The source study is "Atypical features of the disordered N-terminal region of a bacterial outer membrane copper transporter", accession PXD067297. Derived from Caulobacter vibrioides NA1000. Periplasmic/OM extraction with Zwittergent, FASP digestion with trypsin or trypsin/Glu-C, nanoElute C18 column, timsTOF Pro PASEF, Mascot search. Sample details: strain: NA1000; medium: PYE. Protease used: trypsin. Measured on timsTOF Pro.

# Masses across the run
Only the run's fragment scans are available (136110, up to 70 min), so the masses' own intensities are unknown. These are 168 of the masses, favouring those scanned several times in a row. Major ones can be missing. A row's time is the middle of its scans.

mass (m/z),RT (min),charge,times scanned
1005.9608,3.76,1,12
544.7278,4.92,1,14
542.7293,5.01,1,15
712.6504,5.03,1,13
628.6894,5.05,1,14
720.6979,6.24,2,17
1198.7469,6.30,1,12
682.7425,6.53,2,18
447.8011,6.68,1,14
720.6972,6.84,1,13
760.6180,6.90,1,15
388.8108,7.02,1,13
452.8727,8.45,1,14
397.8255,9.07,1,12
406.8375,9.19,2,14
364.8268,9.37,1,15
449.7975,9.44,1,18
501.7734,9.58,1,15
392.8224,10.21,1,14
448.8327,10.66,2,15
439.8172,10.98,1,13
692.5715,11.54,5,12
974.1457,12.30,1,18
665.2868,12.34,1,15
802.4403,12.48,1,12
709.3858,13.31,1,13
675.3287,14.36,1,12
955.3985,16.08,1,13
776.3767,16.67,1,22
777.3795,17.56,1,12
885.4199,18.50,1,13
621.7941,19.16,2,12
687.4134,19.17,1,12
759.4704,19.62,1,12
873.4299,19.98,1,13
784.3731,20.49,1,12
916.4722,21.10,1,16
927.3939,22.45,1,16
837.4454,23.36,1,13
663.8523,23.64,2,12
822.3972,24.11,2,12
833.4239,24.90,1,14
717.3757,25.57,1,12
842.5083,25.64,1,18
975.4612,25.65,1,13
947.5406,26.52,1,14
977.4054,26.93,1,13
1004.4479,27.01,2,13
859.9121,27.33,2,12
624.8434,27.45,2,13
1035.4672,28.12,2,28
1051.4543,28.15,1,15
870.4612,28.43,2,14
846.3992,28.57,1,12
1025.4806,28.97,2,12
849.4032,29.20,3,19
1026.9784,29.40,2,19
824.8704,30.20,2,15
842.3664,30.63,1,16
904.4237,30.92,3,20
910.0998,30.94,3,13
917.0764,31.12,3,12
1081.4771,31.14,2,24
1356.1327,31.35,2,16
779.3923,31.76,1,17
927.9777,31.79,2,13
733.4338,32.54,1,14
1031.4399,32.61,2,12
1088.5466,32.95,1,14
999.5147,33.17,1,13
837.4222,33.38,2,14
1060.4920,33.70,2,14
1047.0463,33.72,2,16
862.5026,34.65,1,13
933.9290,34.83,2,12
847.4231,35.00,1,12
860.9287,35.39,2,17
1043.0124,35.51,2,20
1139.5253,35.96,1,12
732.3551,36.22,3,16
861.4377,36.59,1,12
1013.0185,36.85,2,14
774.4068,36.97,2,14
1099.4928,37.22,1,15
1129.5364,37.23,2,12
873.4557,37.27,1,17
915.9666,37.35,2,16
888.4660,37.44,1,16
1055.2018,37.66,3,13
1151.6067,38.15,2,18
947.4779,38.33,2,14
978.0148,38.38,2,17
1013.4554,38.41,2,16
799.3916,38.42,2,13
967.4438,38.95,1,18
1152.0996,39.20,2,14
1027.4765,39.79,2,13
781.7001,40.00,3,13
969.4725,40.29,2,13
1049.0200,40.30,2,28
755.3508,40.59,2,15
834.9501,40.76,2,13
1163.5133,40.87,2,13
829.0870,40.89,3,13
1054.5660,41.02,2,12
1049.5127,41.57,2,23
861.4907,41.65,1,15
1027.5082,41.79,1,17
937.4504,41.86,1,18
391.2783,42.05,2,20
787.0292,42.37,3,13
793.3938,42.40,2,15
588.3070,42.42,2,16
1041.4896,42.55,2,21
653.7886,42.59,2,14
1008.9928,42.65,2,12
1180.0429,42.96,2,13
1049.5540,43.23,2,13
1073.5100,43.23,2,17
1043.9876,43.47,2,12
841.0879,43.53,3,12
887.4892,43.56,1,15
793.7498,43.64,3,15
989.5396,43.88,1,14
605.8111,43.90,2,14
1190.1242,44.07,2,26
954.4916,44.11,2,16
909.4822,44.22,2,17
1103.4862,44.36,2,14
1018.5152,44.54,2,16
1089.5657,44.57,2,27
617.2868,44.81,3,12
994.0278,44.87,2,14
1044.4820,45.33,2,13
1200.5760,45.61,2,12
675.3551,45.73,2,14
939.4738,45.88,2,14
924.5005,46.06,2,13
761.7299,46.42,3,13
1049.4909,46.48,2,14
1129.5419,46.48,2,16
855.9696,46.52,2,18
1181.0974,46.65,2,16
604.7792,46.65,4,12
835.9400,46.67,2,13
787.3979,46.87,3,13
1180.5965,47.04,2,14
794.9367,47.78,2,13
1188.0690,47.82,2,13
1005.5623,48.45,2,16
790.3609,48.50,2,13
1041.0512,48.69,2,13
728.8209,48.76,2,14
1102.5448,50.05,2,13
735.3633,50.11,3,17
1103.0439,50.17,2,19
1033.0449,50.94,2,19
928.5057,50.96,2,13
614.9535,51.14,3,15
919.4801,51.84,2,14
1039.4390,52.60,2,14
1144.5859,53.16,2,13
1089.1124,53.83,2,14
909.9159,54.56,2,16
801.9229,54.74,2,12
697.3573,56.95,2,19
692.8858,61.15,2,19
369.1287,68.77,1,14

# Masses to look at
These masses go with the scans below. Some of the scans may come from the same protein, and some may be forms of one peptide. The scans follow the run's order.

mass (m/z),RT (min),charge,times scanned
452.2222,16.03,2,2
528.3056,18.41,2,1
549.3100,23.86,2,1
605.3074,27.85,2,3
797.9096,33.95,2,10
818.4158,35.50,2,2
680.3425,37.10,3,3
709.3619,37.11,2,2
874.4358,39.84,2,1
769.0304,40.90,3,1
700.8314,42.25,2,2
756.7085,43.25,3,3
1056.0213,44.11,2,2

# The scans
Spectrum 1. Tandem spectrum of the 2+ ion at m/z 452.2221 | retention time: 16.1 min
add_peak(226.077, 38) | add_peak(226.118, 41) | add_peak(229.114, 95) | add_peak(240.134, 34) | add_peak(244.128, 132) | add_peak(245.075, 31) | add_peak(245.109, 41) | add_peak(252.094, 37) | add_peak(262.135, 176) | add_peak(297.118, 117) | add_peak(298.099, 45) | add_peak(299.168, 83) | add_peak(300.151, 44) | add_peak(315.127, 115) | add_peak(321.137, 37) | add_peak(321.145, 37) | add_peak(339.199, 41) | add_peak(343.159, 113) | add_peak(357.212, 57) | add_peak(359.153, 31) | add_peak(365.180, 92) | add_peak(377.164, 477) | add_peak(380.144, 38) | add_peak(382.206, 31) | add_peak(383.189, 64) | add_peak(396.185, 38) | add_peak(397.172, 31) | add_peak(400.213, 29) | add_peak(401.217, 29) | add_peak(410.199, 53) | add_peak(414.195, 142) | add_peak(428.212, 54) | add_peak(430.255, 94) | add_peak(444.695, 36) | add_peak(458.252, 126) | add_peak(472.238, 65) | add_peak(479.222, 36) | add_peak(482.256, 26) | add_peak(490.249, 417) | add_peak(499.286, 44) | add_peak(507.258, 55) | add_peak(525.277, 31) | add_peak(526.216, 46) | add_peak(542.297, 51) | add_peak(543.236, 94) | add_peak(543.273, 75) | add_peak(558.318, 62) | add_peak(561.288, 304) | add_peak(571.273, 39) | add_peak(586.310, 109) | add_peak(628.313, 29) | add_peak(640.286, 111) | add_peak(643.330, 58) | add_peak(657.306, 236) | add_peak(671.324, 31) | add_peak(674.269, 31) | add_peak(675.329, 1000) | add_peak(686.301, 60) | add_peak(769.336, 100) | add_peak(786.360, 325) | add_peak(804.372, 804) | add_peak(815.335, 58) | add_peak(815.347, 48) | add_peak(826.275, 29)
Best candidate: VENALDKD
Probability: 99%
Source protein: Vitamin B12 receptor (CCNA_01826, A0A0H3C7I0)
Annotated peaks: 262.135 [y2] | 377.164 [y3] | 490.249 [y4] | 561.288 [y5] | 675.329 [y6] | 804.372 [y7] | 229.114 [b2] | 343.159 [b3] | 414.195 [b4] | 244.128 [y2-H2O] | 245.109 [y2-NH3] | 359.153 [y3-H2O] | 472.238 [y4-H2O] | 543.273 [y5-H2O] | 657.306 [y6-H2O] | 786.360 [y7-H2O] | 396.185 [b4-H2O] | 397.172 [b4-NH3] | 297.118 [internal ENA-H2O] | 299.168 [internal NAL] | 300.151 [internal ALD] | 315.127 [internal ENA] | 357.212 [internal LDK] | 428.212 [internal ENAL]

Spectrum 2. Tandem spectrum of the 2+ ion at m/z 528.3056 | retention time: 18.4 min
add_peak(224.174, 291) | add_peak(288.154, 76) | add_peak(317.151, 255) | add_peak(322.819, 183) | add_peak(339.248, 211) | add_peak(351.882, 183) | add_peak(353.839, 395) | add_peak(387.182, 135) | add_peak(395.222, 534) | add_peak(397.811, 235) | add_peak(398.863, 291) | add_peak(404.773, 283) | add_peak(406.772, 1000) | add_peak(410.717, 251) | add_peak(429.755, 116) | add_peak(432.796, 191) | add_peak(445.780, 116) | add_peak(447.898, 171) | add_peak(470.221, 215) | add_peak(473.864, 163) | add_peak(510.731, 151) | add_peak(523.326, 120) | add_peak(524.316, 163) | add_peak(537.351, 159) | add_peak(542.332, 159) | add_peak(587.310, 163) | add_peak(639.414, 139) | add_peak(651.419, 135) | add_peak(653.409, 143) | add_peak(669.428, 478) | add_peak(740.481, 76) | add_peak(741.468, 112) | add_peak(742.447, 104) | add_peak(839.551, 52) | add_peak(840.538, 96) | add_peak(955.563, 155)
Best candidate: TDVAPSPLKK
Probability: 90%
Source protein: O-antigen membrane transport protein (CCNA_01224, A0A0H3C6T7)
Annotated peaks: 669.428 [y6] | 740.481 [y7] | 839.551 [y8] | 387.182 [b4] | 651.419 [y6-H2O] | 288.154 [a3]

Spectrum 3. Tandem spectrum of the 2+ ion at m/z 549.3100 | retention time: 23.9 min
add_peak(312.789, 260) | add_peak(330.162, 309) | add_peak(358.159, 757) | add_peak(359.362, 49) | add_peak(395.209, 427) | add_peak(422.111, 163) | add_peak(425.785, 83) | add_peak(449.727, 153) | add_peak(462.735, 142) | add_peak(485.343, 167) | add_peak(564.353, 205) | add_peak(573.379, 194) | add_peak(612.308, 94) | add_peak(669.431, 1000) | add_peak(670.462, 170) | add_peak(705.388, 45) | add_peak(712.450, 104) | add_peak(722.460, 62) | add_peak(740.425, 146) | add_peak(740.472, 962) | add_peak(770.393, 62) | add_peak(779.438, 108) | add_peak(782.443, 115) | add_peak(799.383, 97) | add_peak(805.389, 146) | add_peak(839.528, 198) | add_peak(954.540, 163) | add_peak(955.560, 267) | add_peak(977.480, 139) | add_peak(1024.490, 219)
Best candidate: [+42.0106]-TDVAPSPLKK
Probability: 90%
Source protein: O-antigen membrane transport protein (CCNA_01224, A0A0H3C6T7)
Annotated peaks: 485.343 [y4] | 669.431 [y6] | 740.472 [y7] | 839.528 [y8] | 358.159 [b3] | 722.460 [y7-H2O] | 330.162 [a3]

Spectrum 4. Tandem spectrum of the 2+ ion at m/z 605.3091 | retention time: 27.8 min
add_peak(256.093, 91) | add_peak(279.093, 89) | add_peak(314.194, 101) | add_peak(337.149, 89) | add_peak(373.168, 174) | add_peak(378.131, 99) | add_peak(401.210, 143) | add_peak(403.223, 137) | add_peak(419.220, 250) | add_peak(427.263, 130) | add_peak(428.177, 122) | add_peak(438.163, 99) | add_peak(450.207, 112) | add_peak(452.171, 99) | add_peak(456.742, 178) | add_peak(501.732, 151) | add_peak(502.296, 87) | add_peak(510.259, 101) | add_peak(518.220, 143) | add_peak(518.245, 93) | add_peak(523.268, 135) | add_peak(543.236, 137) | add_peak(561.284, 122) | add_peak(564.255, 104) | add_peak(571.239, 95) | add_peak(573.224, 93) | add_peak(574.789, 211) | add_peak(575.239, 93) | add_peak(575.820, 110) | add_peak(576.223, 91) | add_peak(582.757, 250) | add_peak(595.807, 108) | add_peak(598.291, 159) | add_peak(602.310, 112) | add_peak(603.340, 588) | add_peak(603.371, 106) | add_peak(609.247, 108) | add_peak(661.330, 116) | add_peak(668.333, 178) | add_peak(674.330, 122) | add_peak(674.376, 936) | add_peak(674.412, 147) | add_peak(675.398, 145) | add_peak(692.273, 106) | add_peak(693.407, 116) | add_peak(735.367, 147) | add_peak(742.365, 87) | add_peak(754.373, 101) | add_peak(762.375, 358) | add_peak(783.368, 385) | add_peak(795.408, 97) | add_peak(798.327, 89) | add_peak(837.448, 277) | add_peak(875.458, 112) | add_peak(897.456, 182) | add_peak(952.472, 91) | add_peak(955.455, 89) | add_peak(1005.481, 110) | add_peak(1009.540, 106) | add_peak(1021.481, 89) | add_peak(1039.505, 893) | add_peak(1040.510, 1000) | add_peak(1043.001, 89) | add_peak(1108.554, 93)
Best candidate: AVSDYATVDLR
Probability: 99%
Source protein: Vitamin B12 receptor (CCNA_01826, A0A0H3C7I0)
Annotated peaks: 403.223 [y3] | 502.296 [y4] | 603.340 [y5] | 674.376 [y6] | 837.448 [y7] | 419.220 [y7++] | 952.472 [y8] | 1039.505 [y9] | 373.168 [b4] | 1021.481 [y9-H2O] | 561.284 [y10-NH3++] | 518.220 [b5-H2O] | 1040.510 [y9 M+1]

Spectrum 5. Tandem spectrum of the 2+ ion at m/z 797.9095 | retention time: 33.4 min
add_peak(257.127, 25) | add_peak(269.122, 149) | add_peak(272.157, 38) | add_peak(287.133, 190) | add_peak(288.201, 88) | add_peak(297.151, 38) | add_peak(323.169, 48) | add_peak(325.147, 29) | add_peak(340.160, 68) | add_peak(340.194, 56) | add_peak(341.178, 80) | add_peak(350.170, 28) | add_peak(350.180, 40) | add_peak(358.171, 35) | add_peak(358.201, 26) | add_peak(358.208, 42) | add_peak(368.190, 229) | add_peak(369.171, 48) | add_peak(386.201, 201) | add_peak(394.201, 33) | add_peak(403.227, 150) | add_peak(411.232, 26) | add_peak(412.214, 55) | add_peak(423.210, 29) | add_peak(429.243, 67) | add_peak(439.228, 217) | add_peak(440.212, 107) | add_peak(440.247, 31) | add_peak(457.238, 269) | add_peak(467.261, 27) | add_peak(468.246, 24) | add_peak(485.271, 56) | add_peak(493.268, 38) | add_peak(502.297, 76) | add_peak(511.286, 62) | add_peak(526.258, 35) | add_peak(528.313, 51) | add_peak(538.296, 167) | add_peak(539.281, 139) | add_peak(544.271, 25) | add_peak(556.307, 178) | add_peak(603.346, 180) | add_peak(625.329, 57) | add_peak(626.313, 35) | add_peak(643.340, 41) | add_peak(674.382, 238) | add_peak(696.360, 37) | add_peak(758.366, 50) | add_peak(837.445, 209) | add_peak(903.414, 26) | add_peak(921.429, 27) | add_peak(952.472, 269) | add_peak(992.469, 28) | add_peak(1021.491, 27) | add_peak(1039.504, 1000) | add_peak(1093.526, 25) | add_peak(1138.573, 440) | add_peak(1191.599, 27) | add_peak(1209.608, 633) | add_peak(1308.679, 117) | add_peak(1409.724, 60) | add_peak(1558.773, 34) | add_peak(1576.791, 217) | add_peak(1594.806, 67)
Compared with scan 4, the neutral mass is about 385.20 Da heavier. The peaks in common include scan 4's y3, y4, y5, y6, y7, y8 and y9. Shifted by that mass: that scan's b4 to 758.366 (b8 here).
Best candidate: ANTVAVSDYATVDLR
Probability: 99%
Source protein: Vitamin B12 receptor (CCNA_01826, A0A0H3C7I0)
Annotated peaks: 288.201 [y2] | 403.227 [y3] | 502.297 [y4] | 603.346 [y5] | 674.382 [y6] | 837.445 [y7] | 952.472 [y8] | 1039.504 [y9] | 1138.573 [y10] | 1209.608 [y11] | 1308.679 [y12] | 1409.724 [y13] | 287.133 [b3] | 386.201 [b4] | 457.238 [b5] | 556.307 [b6] | 643.340 [b7] | 758.366 [b8] | 921.429 [b9] | 992.469 [b10] | 485.271 [y4-NH3] | 1021.491 [y9-H2O] | 1191.599 [y11-H2O] | 696.360 [y13-H2O++] | 269.122 [b3-H2O] | 368.190 [b4-H2O] | 439.228 [b5-H2O] | 440.212 [b5-NH3] | 538.296 [b6-H2O] | 539.281 [b6-NH3] | 625.329 [b7-H2O] | 626.313 [b7-NH3] | 903.414 [b9-H2O] | 358.208 [a4] | 429.243 [a5] | 528.313 [a6] | 1594.806 [precursor]

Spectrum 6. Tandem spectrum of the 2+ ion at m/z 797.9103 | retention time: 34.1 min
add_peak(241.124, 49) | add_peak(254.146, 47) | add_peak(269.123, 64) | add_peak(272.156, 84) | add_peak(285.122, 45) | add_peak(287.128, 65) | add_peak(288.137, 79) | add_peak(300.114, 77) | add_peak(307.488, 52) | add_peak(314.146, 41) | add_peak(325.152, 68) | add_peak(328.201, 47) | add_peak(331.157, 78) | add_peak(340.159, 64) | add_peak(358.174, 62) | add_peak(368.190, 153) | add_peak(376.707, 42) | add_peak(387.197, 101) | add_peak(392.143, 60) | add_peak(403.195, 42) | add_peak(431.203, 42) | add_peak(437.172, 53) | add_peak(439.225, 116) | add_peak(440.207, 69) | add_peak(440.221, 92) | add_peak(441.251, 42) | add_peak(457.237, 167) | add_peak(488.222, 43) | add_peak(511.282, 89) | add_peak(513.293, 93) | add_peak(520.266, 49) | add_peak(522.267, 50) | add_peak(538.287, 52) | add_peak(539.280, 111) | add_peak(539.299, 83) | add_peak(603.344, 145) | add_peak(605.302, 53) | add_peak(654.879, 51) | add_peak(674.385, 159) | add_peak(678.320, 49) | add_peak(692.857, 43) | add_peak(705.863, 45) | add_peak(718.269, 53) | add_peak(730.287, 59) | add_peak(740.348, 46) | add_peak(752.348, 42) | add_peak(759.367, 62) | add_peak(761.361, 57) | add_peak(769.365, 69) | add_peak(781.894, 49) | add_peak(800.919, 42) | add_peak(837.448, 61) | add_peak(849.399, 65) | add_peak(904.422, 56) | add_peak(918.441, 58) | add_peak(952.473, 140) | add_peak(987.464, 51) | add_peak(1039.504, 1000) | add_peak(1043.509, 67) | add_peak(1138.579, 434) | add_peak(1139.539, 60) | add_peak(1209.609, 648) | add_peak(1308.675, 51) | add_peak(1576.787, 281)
Same precursor as scan 5. Recurring here: scan 5's y5, y6, y7, y8, y9, y10, y11 and y12.
Best candidate: ANTVAVSDYATVDLR
Probability: 99%
Source protein: Vitamin B12 receptor (CCNA_01826, A0A0H3C7I0)
Annotated peaks: 603.344 [y5] | 674.385 [y6] | 837.448 [y7] | 952.473 [y8] | 1039.504 [y9] | 520.266 [y9++] | 1138.579 [y10] | 1209.609 [y11] | 605.302 [y11++] | 1308.675 [y12] | 457.237 [b5] | 269.123 [b3-H2O] | 368.190 [b4-H2O] | 439.225 [b5-H2O] | 440.207 [b5-NH3] | 539.280 [b6-NH3] | 740.348 [b8-H2O] | 904.422 [b9-NH3]

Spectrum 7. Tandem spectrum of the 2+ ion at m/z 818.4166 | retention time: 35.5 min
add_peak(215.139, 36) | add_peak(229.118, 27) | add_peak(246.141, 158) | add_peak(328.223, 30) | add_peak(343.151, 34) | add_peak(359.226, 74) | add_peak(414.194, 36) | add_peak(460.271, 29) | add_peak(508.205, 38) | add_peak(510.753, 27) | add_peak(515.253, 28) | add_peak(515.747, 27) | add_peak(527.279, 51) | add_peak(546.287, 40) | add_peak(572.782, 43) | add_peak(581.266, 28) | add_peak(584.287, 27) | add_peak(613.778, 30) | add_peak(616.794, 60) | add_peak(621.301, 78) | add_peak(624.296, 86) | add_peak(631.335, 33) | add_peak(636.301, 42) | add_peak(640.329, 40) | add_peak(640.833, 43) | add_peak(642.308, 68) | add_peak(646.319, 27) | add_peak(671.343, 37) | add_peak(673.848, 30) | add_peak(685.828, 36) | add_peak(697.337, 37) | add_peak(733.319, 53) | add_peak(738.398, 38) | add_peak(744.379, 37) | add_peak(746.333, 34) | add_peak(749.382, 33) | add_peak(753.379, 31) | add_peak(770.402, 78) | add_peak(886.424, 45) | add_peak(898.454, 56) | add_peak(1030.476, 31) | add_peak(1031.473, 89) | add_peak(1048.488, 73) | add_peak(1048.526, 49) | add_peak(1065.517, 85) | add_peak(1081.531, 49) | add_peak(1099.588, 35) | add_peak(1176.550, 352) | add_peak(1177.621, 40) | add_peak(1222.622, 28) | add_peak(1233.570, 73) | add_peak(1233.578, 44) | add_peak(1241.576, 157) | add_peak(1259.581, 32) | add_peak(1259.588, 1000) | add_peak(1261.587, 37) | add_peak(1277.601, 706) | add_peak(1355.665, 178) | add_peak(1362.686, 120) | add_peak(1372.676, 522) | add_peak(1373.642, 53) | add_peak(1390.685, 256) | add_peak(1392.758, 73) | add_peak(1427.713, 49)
Against scan 1, this peptide measures about 732.39 Da heavier. Shared peaks include scan 1's b2 and b4. Moved by the same mass: scan 1's y4 to 1222.622 (y10 here).
Best candidate: VENALDKDYQTILN
Probability: 99%
Source protein: Vitamin B12 receptor (CCNA_01826, A0A0H3C7I0)
Annotated peaks: 246.141 [y2] | 359.226 [y3] | 460.271 [y4] | 1222.622 [y10] | 229.118 [b2] | 414.194 [b4] | 527.279 [b5] | 642.308 [b6] | 770.402 [b7] | 1048.488 [b9] | 1176.550 [b10] | 1277.601 [b11] | 1390.685 [b12] | 624.296 [b6-H2O] | 753.379 [b7-NH3] | 1030.476 [b9-H2O] | 1031.473 [b9-NH3] | 515.747 [b9-H2O++] | 1259.588 [b11-H2O] | 1372.676 [b12-H2O] | 1373.642 [b12-NH3] | 1362.686 [a12] | 215.139 [internal TI] | 328.223 [internal TIL] | 508.205 [internal DYQT]

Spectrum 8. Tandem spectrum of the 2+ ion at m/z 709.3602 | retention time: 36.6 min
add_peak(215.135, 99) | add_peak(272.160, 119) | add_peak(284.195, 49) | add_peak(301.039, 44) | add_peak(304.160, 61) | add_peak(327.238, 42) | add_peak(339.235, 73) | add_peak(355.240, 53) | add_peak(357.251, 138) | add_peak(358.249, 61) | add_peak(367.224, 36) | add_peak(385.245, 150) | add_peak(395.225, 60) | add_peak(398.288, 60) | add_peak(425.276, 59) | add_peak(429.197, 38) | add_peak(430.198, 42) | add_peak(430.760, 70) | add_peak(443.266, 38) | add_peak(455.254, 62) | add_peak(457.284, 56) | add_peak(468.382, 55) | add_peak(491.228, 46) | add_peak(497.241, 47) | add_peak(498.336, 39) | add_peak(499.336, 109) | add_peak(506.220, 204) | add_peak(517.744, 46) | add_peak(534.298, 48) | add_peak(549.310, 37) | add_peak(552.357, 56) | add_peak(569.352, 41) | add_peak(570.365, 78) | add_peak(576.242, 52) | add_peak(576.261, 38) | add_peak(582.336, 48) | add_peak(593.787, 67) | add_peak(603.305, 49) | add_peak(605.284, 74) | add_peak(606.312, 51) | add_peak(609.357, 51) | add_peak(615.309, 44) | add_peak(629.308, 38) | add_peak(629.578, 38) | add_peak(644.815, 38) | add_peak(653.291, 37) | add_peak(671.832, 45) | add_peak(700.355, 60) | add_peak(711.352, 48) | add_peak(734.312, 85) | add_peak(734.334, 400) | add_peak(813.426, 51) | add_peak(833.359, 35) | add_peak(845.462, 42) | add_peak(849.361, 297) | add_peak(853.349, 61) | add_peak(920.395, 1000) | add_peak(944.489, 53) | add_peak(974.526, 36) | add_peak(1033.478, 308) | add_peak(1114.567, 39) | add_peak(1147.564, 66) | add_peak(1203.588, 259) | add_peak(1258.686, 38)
Best candidate: TLGLLADEVSDER
Probability: 99%
Source protein: Arsenate reductase (CCNA_01571, A0A0H3C8A8)
Annotated peaks: 304.160 [y2] | 506.220 [y4] | 605.284 [y5] | 734.334 [y6] | 849.361 [y7] | 920.395 [y8] | 1033.478 [y9] | 1203.588 [y11] | 272.160 [b3] | 385.245 [b4] | 498.336 [b5] | 813.426 [b8] | 1114.567 [b11] | 593.787 [y11-NH3++] | 357.251 [a4] | 700.355 [precursor-H2O++] | 284.195 [internal LGL] | 429.197 [internal LADE]

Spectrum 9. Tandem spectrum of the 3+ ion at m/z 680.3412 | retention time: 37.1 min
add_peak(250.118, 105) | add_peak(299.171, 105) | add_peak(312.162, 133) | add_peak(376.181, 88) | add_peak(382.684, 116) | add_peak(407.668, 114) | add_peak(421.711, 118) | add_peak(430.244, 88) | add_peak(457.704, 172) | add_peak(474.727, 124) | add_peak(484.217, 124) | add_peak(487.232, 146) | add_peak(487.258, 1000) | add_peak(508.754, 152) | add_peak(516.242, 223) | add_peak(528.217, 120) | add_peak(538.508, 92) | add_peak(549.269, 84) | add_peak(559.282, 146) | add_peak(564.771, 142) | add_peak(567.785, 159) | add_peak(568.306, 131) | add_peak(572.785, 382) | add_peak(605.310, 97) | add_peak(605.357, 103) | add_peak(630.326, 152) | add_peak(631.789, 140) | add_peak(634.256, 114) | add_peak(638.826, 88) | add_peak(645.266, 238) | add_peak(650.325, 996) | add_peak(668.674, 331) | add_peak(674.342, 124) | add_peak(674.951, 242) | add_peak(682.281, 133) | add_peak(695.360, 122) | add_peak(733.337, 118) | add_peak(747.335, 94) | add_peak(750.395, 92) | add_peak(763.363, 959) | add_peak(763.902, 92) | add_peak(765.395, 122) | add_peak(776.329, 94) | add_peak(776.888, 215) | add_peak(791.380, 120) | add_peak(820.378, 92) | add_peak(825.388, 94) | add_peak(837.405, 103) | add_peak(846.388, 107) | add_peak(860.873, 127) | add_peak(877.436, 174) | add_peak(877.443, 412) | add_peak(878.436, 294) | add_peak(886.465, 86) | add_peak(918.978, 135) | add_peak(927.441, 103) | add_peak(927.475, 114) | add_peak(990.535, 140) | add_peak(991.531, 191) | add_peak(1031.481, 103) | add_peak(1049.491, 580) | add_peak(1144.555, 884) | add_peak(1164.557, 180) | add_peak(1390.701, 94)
Best candidate: NALDKDYQTILNYGTPGR
Probability: 99%
Source protein: Vitamin B12 receptor (CCNA_01826, A0A0H3C7I0)
Annotated peaks: 430.244 [y4] | 487.258 [y5] | 650.325 [y6] | 382.684 [y7++] | 877.443 [y8] | 990.535 [y9] | 927.475 [y16++] | 299.171 [b3] | 820.378 [b7] | 474.727 [b8++] | 1049.491 [b9] | 695.360 [b12++] | 776.888 [b13++] | 312.162 [y3-NH3] | 747.335 [y7-NH3] | 918.978 [y16-NH3++] | 1031.481 [b9-H2O] | 516.242 [b9-H2O++] | 1144.555 [b10-H2O] | 572.785 [b10-H2O++] | 674.342 [precursor-H2O+++]

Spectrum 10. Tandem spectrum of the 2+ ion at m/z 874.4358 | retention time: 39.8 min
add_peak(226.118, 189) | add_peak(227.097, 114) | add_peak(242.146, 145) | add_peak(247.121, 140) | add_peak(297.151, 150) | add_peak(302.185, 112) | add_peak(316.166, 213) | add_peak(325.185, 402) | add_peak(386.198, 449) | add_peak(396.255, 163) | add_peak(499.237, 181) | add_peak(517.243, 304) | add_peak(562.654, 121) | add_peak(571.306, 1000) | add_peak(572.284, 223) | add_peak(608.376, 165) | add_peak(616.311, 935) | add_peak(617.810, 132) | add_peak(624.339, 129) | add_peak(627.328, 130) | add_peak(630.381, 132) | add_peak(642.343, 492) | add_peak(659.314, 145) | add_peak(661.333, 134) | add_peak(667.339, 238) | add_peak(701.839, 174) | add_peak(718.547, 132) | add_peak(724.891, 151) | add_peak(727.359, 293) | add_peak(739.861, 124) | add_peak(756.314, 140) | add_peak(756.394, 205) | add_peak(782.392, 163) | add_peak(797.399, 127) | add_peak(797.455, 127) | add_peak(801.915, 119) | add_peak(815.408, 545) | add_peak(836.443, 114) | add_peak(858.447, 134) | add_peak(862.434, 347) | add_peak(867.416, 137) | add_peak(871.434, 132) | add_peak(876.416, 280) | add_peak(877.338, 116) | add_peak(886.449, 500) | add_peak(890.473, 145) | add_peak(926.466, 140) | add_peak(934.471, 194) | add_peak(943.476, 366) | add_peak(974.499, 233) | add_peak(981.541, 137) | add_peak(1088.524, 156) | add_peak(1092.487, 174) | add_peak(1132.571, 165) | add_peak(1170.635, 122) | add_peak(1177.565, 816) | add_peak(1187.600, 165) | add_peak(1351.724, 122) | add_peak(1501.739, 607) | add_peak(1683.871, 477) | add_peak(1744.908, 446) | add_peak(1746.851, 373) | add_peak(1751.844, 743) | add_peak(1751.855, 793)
Best candidate: NTVAMVQAAGYAPQVVE
Probability: 99%
Source protein: Arsenate reductase (CCNA_01571, A0A0H3C8A8)
Annotated peaks: 571.306 [y5] | 642.343 [y6] | 862.434 [y8] | 1132.571 [y11] | 386.198 [b4] | 517.243 [b5] | 616.311 [b6] | 815.408 [b8] | 886.449 [b9] | 943.476 [b10] | 1177.565 [b12] | 1501.739 [b15] | 624.339 [y6-H2O] | 297.151 [b3-H2O] | 499.237 [b5-H2O] | 797.399 [b8-H2O] | 1088.524 [b11-H2O] | 858.447 [a9] | 226.118 [internal PQ] | 325.185 [internal PQV]

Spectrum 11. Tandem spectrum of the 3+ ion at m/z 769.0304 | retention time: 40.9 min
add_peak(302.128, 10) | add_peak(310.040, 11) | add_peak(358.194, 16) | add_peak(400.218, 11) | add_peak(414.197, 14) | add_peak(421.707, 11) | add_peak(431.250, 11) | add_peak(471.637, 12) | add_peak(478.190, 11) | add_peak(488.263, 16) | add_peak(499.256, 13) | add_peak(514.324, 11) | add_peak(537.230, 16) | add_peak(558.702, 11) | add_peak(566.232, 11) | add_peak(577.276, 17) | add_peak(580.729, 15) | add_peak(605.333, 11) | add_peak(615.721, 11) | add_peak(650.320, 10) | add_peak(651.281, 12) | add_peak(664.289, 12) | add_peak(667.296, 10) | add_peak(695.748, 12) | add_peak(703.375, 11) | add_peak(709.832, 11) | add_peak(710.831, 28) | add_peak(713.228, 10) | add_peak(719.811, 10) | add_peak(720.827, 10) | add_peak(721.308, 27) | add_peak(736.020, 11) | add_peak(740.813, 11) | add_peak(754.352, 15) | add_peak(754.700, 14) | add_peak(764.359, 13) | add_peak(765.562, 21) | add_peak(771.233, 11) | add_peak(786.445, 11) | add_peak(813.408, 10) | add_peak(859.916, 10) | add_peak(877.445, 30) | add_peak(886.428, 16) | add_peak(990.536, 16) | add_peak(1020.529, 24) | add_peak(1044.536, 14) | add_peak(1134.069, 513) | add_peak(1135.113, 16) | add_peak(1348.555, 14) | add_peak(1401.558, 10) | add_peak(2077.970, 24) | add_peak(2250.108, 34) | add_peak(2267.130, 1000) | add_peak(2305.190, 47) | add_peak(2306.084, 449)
Best candidate: VENALDKDYQTILNYGTPGR and a potassium ion in place of a proton (+37.956 Da), position not fixed by the fragments
Probability: 40%
Source protein: Vitamin B12 receptor (CCNA_01826, A0A0H3C7I0), if the peptide is right
Annotated peaks: 650.320 [y6] | 764.359 [y7] | 877.445 [y8] | 990.536 [y9] | 813.408 [y14++] | 414.197 [b4]

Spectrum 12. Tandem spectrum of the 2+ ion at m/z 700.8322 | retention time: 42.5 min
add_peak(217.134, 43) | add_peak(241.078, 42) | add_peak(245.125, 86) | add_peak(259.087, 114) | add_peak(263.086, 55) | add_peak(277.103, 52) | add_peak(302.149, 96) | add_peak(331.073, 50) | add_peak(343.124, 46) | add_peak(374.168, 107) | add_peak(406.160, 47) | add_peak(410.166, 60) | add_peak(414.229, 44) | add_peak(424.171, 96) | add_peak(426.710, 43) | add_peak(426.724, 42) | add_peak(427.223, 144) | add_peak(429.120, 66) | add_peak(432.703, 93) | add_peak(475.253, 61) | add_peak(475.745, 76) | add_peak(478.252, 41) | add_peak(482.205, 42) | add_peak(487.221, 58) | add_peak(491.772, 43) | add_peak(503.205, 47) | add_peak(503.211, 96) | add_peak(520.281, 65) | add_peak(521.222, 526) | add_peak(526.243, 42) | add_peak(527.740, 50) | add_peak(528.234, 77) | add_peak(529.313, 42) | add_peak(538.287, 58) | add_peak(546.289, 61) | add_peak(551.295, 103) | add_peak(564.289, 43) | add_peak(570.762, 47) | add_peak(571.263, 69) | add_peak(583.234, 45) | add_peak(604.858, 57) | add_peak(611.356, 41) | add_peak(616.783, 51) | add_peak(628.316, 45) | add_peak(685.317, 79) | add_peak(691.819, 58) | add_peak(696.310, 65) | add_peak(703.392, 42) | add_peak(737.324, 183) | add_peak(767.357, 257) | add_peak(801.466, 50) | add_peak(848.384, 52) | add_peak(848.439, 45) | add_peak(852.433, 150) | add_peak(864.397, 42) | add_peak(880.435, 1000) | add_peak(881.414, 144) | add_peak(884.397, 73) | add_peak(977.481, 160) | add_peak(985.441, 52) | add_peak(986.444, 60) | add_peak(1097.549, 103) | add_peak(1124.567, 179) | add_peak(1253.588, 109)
Best candidate: ALLDHC[+57.0215]GLPFEE
Probability: 65%
Source protein: Tetratricopeptide repeat family protein (CCNA_03228, A0A0H3CBU7), if the peptide is right
Annotated peaks: 277.103 [y2] | 424.171 [y3] | 521.222 [y4] | 767.357 [b7] | 880.435 [b8] | 977.481 [b9] | 1124.567 [b10] | 1253.588 [b11] | 406.160 [y3-H2O] | 503.211 [y4-H2O] | 691.819 [precursor-H2O++] | 374.168 [internal PFE]

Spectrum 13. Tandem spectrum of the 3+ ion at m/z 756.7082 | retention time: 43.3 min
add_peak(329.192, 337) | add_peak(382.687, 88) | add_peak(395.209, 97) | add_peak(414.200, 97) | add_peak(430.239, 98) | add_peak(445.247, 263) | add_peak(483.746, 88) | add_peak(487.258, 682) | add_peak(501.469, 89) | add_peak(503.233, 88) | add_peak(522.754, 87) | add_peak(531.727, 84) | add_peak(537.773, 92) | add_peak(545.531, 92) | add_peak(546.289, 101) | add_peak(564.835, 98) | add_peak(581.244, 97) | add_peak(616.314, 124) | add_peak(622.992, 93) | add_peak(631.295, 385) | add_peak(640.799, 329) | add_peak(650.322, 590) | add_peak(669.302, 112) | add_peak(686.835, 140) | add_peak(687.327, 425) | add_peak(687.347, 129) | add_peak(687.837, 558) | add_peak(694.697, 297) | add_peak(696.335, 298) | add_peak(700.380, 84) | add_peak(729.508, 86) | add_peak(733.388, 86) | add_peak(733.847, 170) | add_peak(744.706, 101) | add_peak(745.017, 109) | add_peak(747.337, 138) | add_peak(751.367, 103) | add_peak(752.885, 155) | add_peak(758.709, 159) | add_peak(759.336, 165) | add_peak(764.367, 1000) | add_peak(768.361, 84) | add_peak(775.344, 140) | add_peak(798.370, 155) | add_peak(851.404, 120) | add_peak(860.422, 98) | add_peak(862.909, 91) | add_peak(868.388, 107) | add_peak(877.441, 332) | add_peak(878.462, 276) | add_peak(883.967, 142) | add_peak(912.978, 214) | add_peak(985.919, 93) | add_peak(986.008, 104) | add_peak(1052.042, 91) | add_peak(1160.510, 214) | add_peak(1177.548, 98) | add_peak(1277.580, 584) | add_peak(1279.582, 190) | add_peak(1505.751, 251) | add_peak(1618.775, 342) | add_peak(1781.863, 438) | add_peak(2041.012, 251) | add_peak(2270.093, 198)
Relative to scan 9, the neutral mass is about 229.10 Da heavier. The peaks in common include that scan's y4, y5, y6, y7++ and y8.
Best candidate: VENALDKDYQ[+0.9840]TILNYGTPGR
Probability: 75%
Also possible: VEN[+0.9840]ALDKDYQTILNYGTPGR (5%)
Source protein: Vitamin B12 receptor (CCNA_01826, A0A0H3C7I0), if the peptide is right
Annotated peaks (first sequence): 329.192 [y3] | 430.239 [y4] | 487.258 [y5] | 650.322 [y6] | 764.367 [y7] | 382.687 [y7++] | 877.441 [y8] | 546.289 [y10++] | 414.200 [b4] | 1177.548 [b10] | 696.335 [b12++] | 752.885 [b13++] | 1618.775 [b14] | 1781.863 [b15] | 747.337 [y7-NH3] | 860.422 [y8-NH3] | 537.773 [y10-NH3++] | 862.909 [y15-NH3++] | 868.388 [b8-NH3] | 1160.510 [b10-NH3] | 631.295 [b11-NH3++] | 687.327 [b12-H2O++] | 687.837 [b12-NH3++]

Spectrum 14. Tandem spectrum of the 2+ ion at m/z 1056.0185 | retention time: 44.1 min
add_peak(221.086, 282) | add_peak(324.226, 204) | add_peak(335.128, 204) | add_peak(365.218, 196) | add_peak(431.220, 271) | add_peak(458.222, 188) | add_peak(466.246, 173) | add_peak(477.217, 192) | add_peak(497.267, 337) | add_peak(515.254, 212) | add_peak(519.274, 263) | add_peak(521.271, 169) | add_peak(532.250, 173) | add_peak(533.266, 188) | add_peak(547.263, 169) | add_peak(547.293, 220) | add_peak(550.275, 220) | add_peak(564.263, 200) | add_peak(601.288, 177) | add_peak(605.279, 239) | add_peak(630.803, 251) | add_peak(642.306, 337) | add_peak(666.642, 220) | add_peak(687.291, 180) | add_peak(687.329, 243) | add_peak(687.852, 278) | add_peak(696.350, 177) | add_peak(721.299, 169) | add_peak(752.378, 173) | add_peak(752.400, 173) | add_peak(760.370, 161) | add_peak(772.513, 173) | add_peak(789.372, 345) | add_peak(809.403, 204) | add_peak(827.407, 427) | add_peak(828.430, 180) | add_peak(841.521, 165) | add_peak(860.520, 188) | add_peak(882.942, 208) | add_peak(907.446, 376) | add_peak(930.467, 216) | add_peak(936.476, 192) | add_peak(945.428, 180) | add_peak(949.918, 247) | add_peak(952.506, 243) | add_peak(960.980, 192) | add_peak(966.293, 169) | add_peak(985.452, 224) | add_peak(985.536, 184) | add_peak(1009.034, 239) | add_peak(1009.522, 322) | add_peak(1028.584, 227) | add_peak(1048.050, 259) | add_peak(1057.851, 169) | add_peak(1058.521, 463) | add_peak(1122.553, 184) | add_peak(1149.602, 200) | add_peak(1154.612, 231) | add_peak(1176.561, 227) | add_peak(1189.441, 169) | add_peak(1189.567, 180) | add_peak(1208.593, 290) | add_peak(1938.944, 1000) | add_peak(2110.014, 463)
Best candidate: unknown

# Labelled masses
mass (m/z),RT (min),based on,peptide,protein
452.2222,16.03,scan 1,VENALDKD,Vitamin B12 receptor (A0A0H3C7I0)
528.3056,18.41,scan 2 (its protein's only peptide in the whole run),TDVAPSPLKK,O-antigen membrane transport protein (A0A0H3C6T7) (rests on one peptide)
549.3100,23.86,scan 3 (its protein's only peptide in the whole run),[+42.0106]-TDVAPSPLKK,O-antigen membrane transport protein (A0A0H3C6T7) (rests on one peptide)
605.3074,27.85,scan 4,AVSDYATVDLR,Vitamin B12 receptor (A0A0H3C7I0)
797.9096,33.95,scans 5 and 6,ANTVAVSDYATVDLR,Vitamin B12 receptor (A0A0H3C7I0)
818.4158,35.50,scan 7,VENALDKDYQTILN,Vitamin B12 receptor (A0A0H3C7I0)
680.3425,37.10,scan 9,NALDKDYQTILNYGTPGR,Vitamin B12 receptor (A0A0H3C7I0)
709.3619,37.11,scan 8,TLGLLADEVSDER,Arsenate reductase (A0A0H3C8A8)
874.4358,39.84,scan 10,NTVAMVQAAGYAPQVVE,Arsenate reductase (A0A0H3C8A8)
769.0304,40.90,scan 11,"VENALDKDYQTILNYGTPGR plus a potassium ion in place of a proton (+37.956 Da), site not determined (only a guess)","Vitamin B12 receptor (A0A0H3C7I0), if the peptide is right"
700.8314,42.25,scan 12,ALLDHC[+57.0215]GLPFEE (uncertain),"Tetratricopeptide repeat family protein (A0A0H3CBU7), if the peptide is right"
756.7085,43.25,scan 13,VENALDKDYQ[+0.9840]TILNYGTPGR (uncertain),"Vitamin B12 receptor (A0A0H3C7I0), if the peptide is right"
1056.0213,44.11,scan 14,unlabelled,-

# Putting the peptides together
- Scans 1, 4, 5, 6, 7 and 9: 5 peptides of Vitamin B12 receptor (CCNA_01826, A0A0H3C7I0). These scans cover residues 592-606 and 621-640 of its 650 residues. Scans 11 and 13 may belong here too.
- Scans 8 and 10: 2 peptides of Arsenate reductase (CCNA_01571, A0A0H3C8A8). These scans cover residues 21-37 and 72-84 of its 137 residues.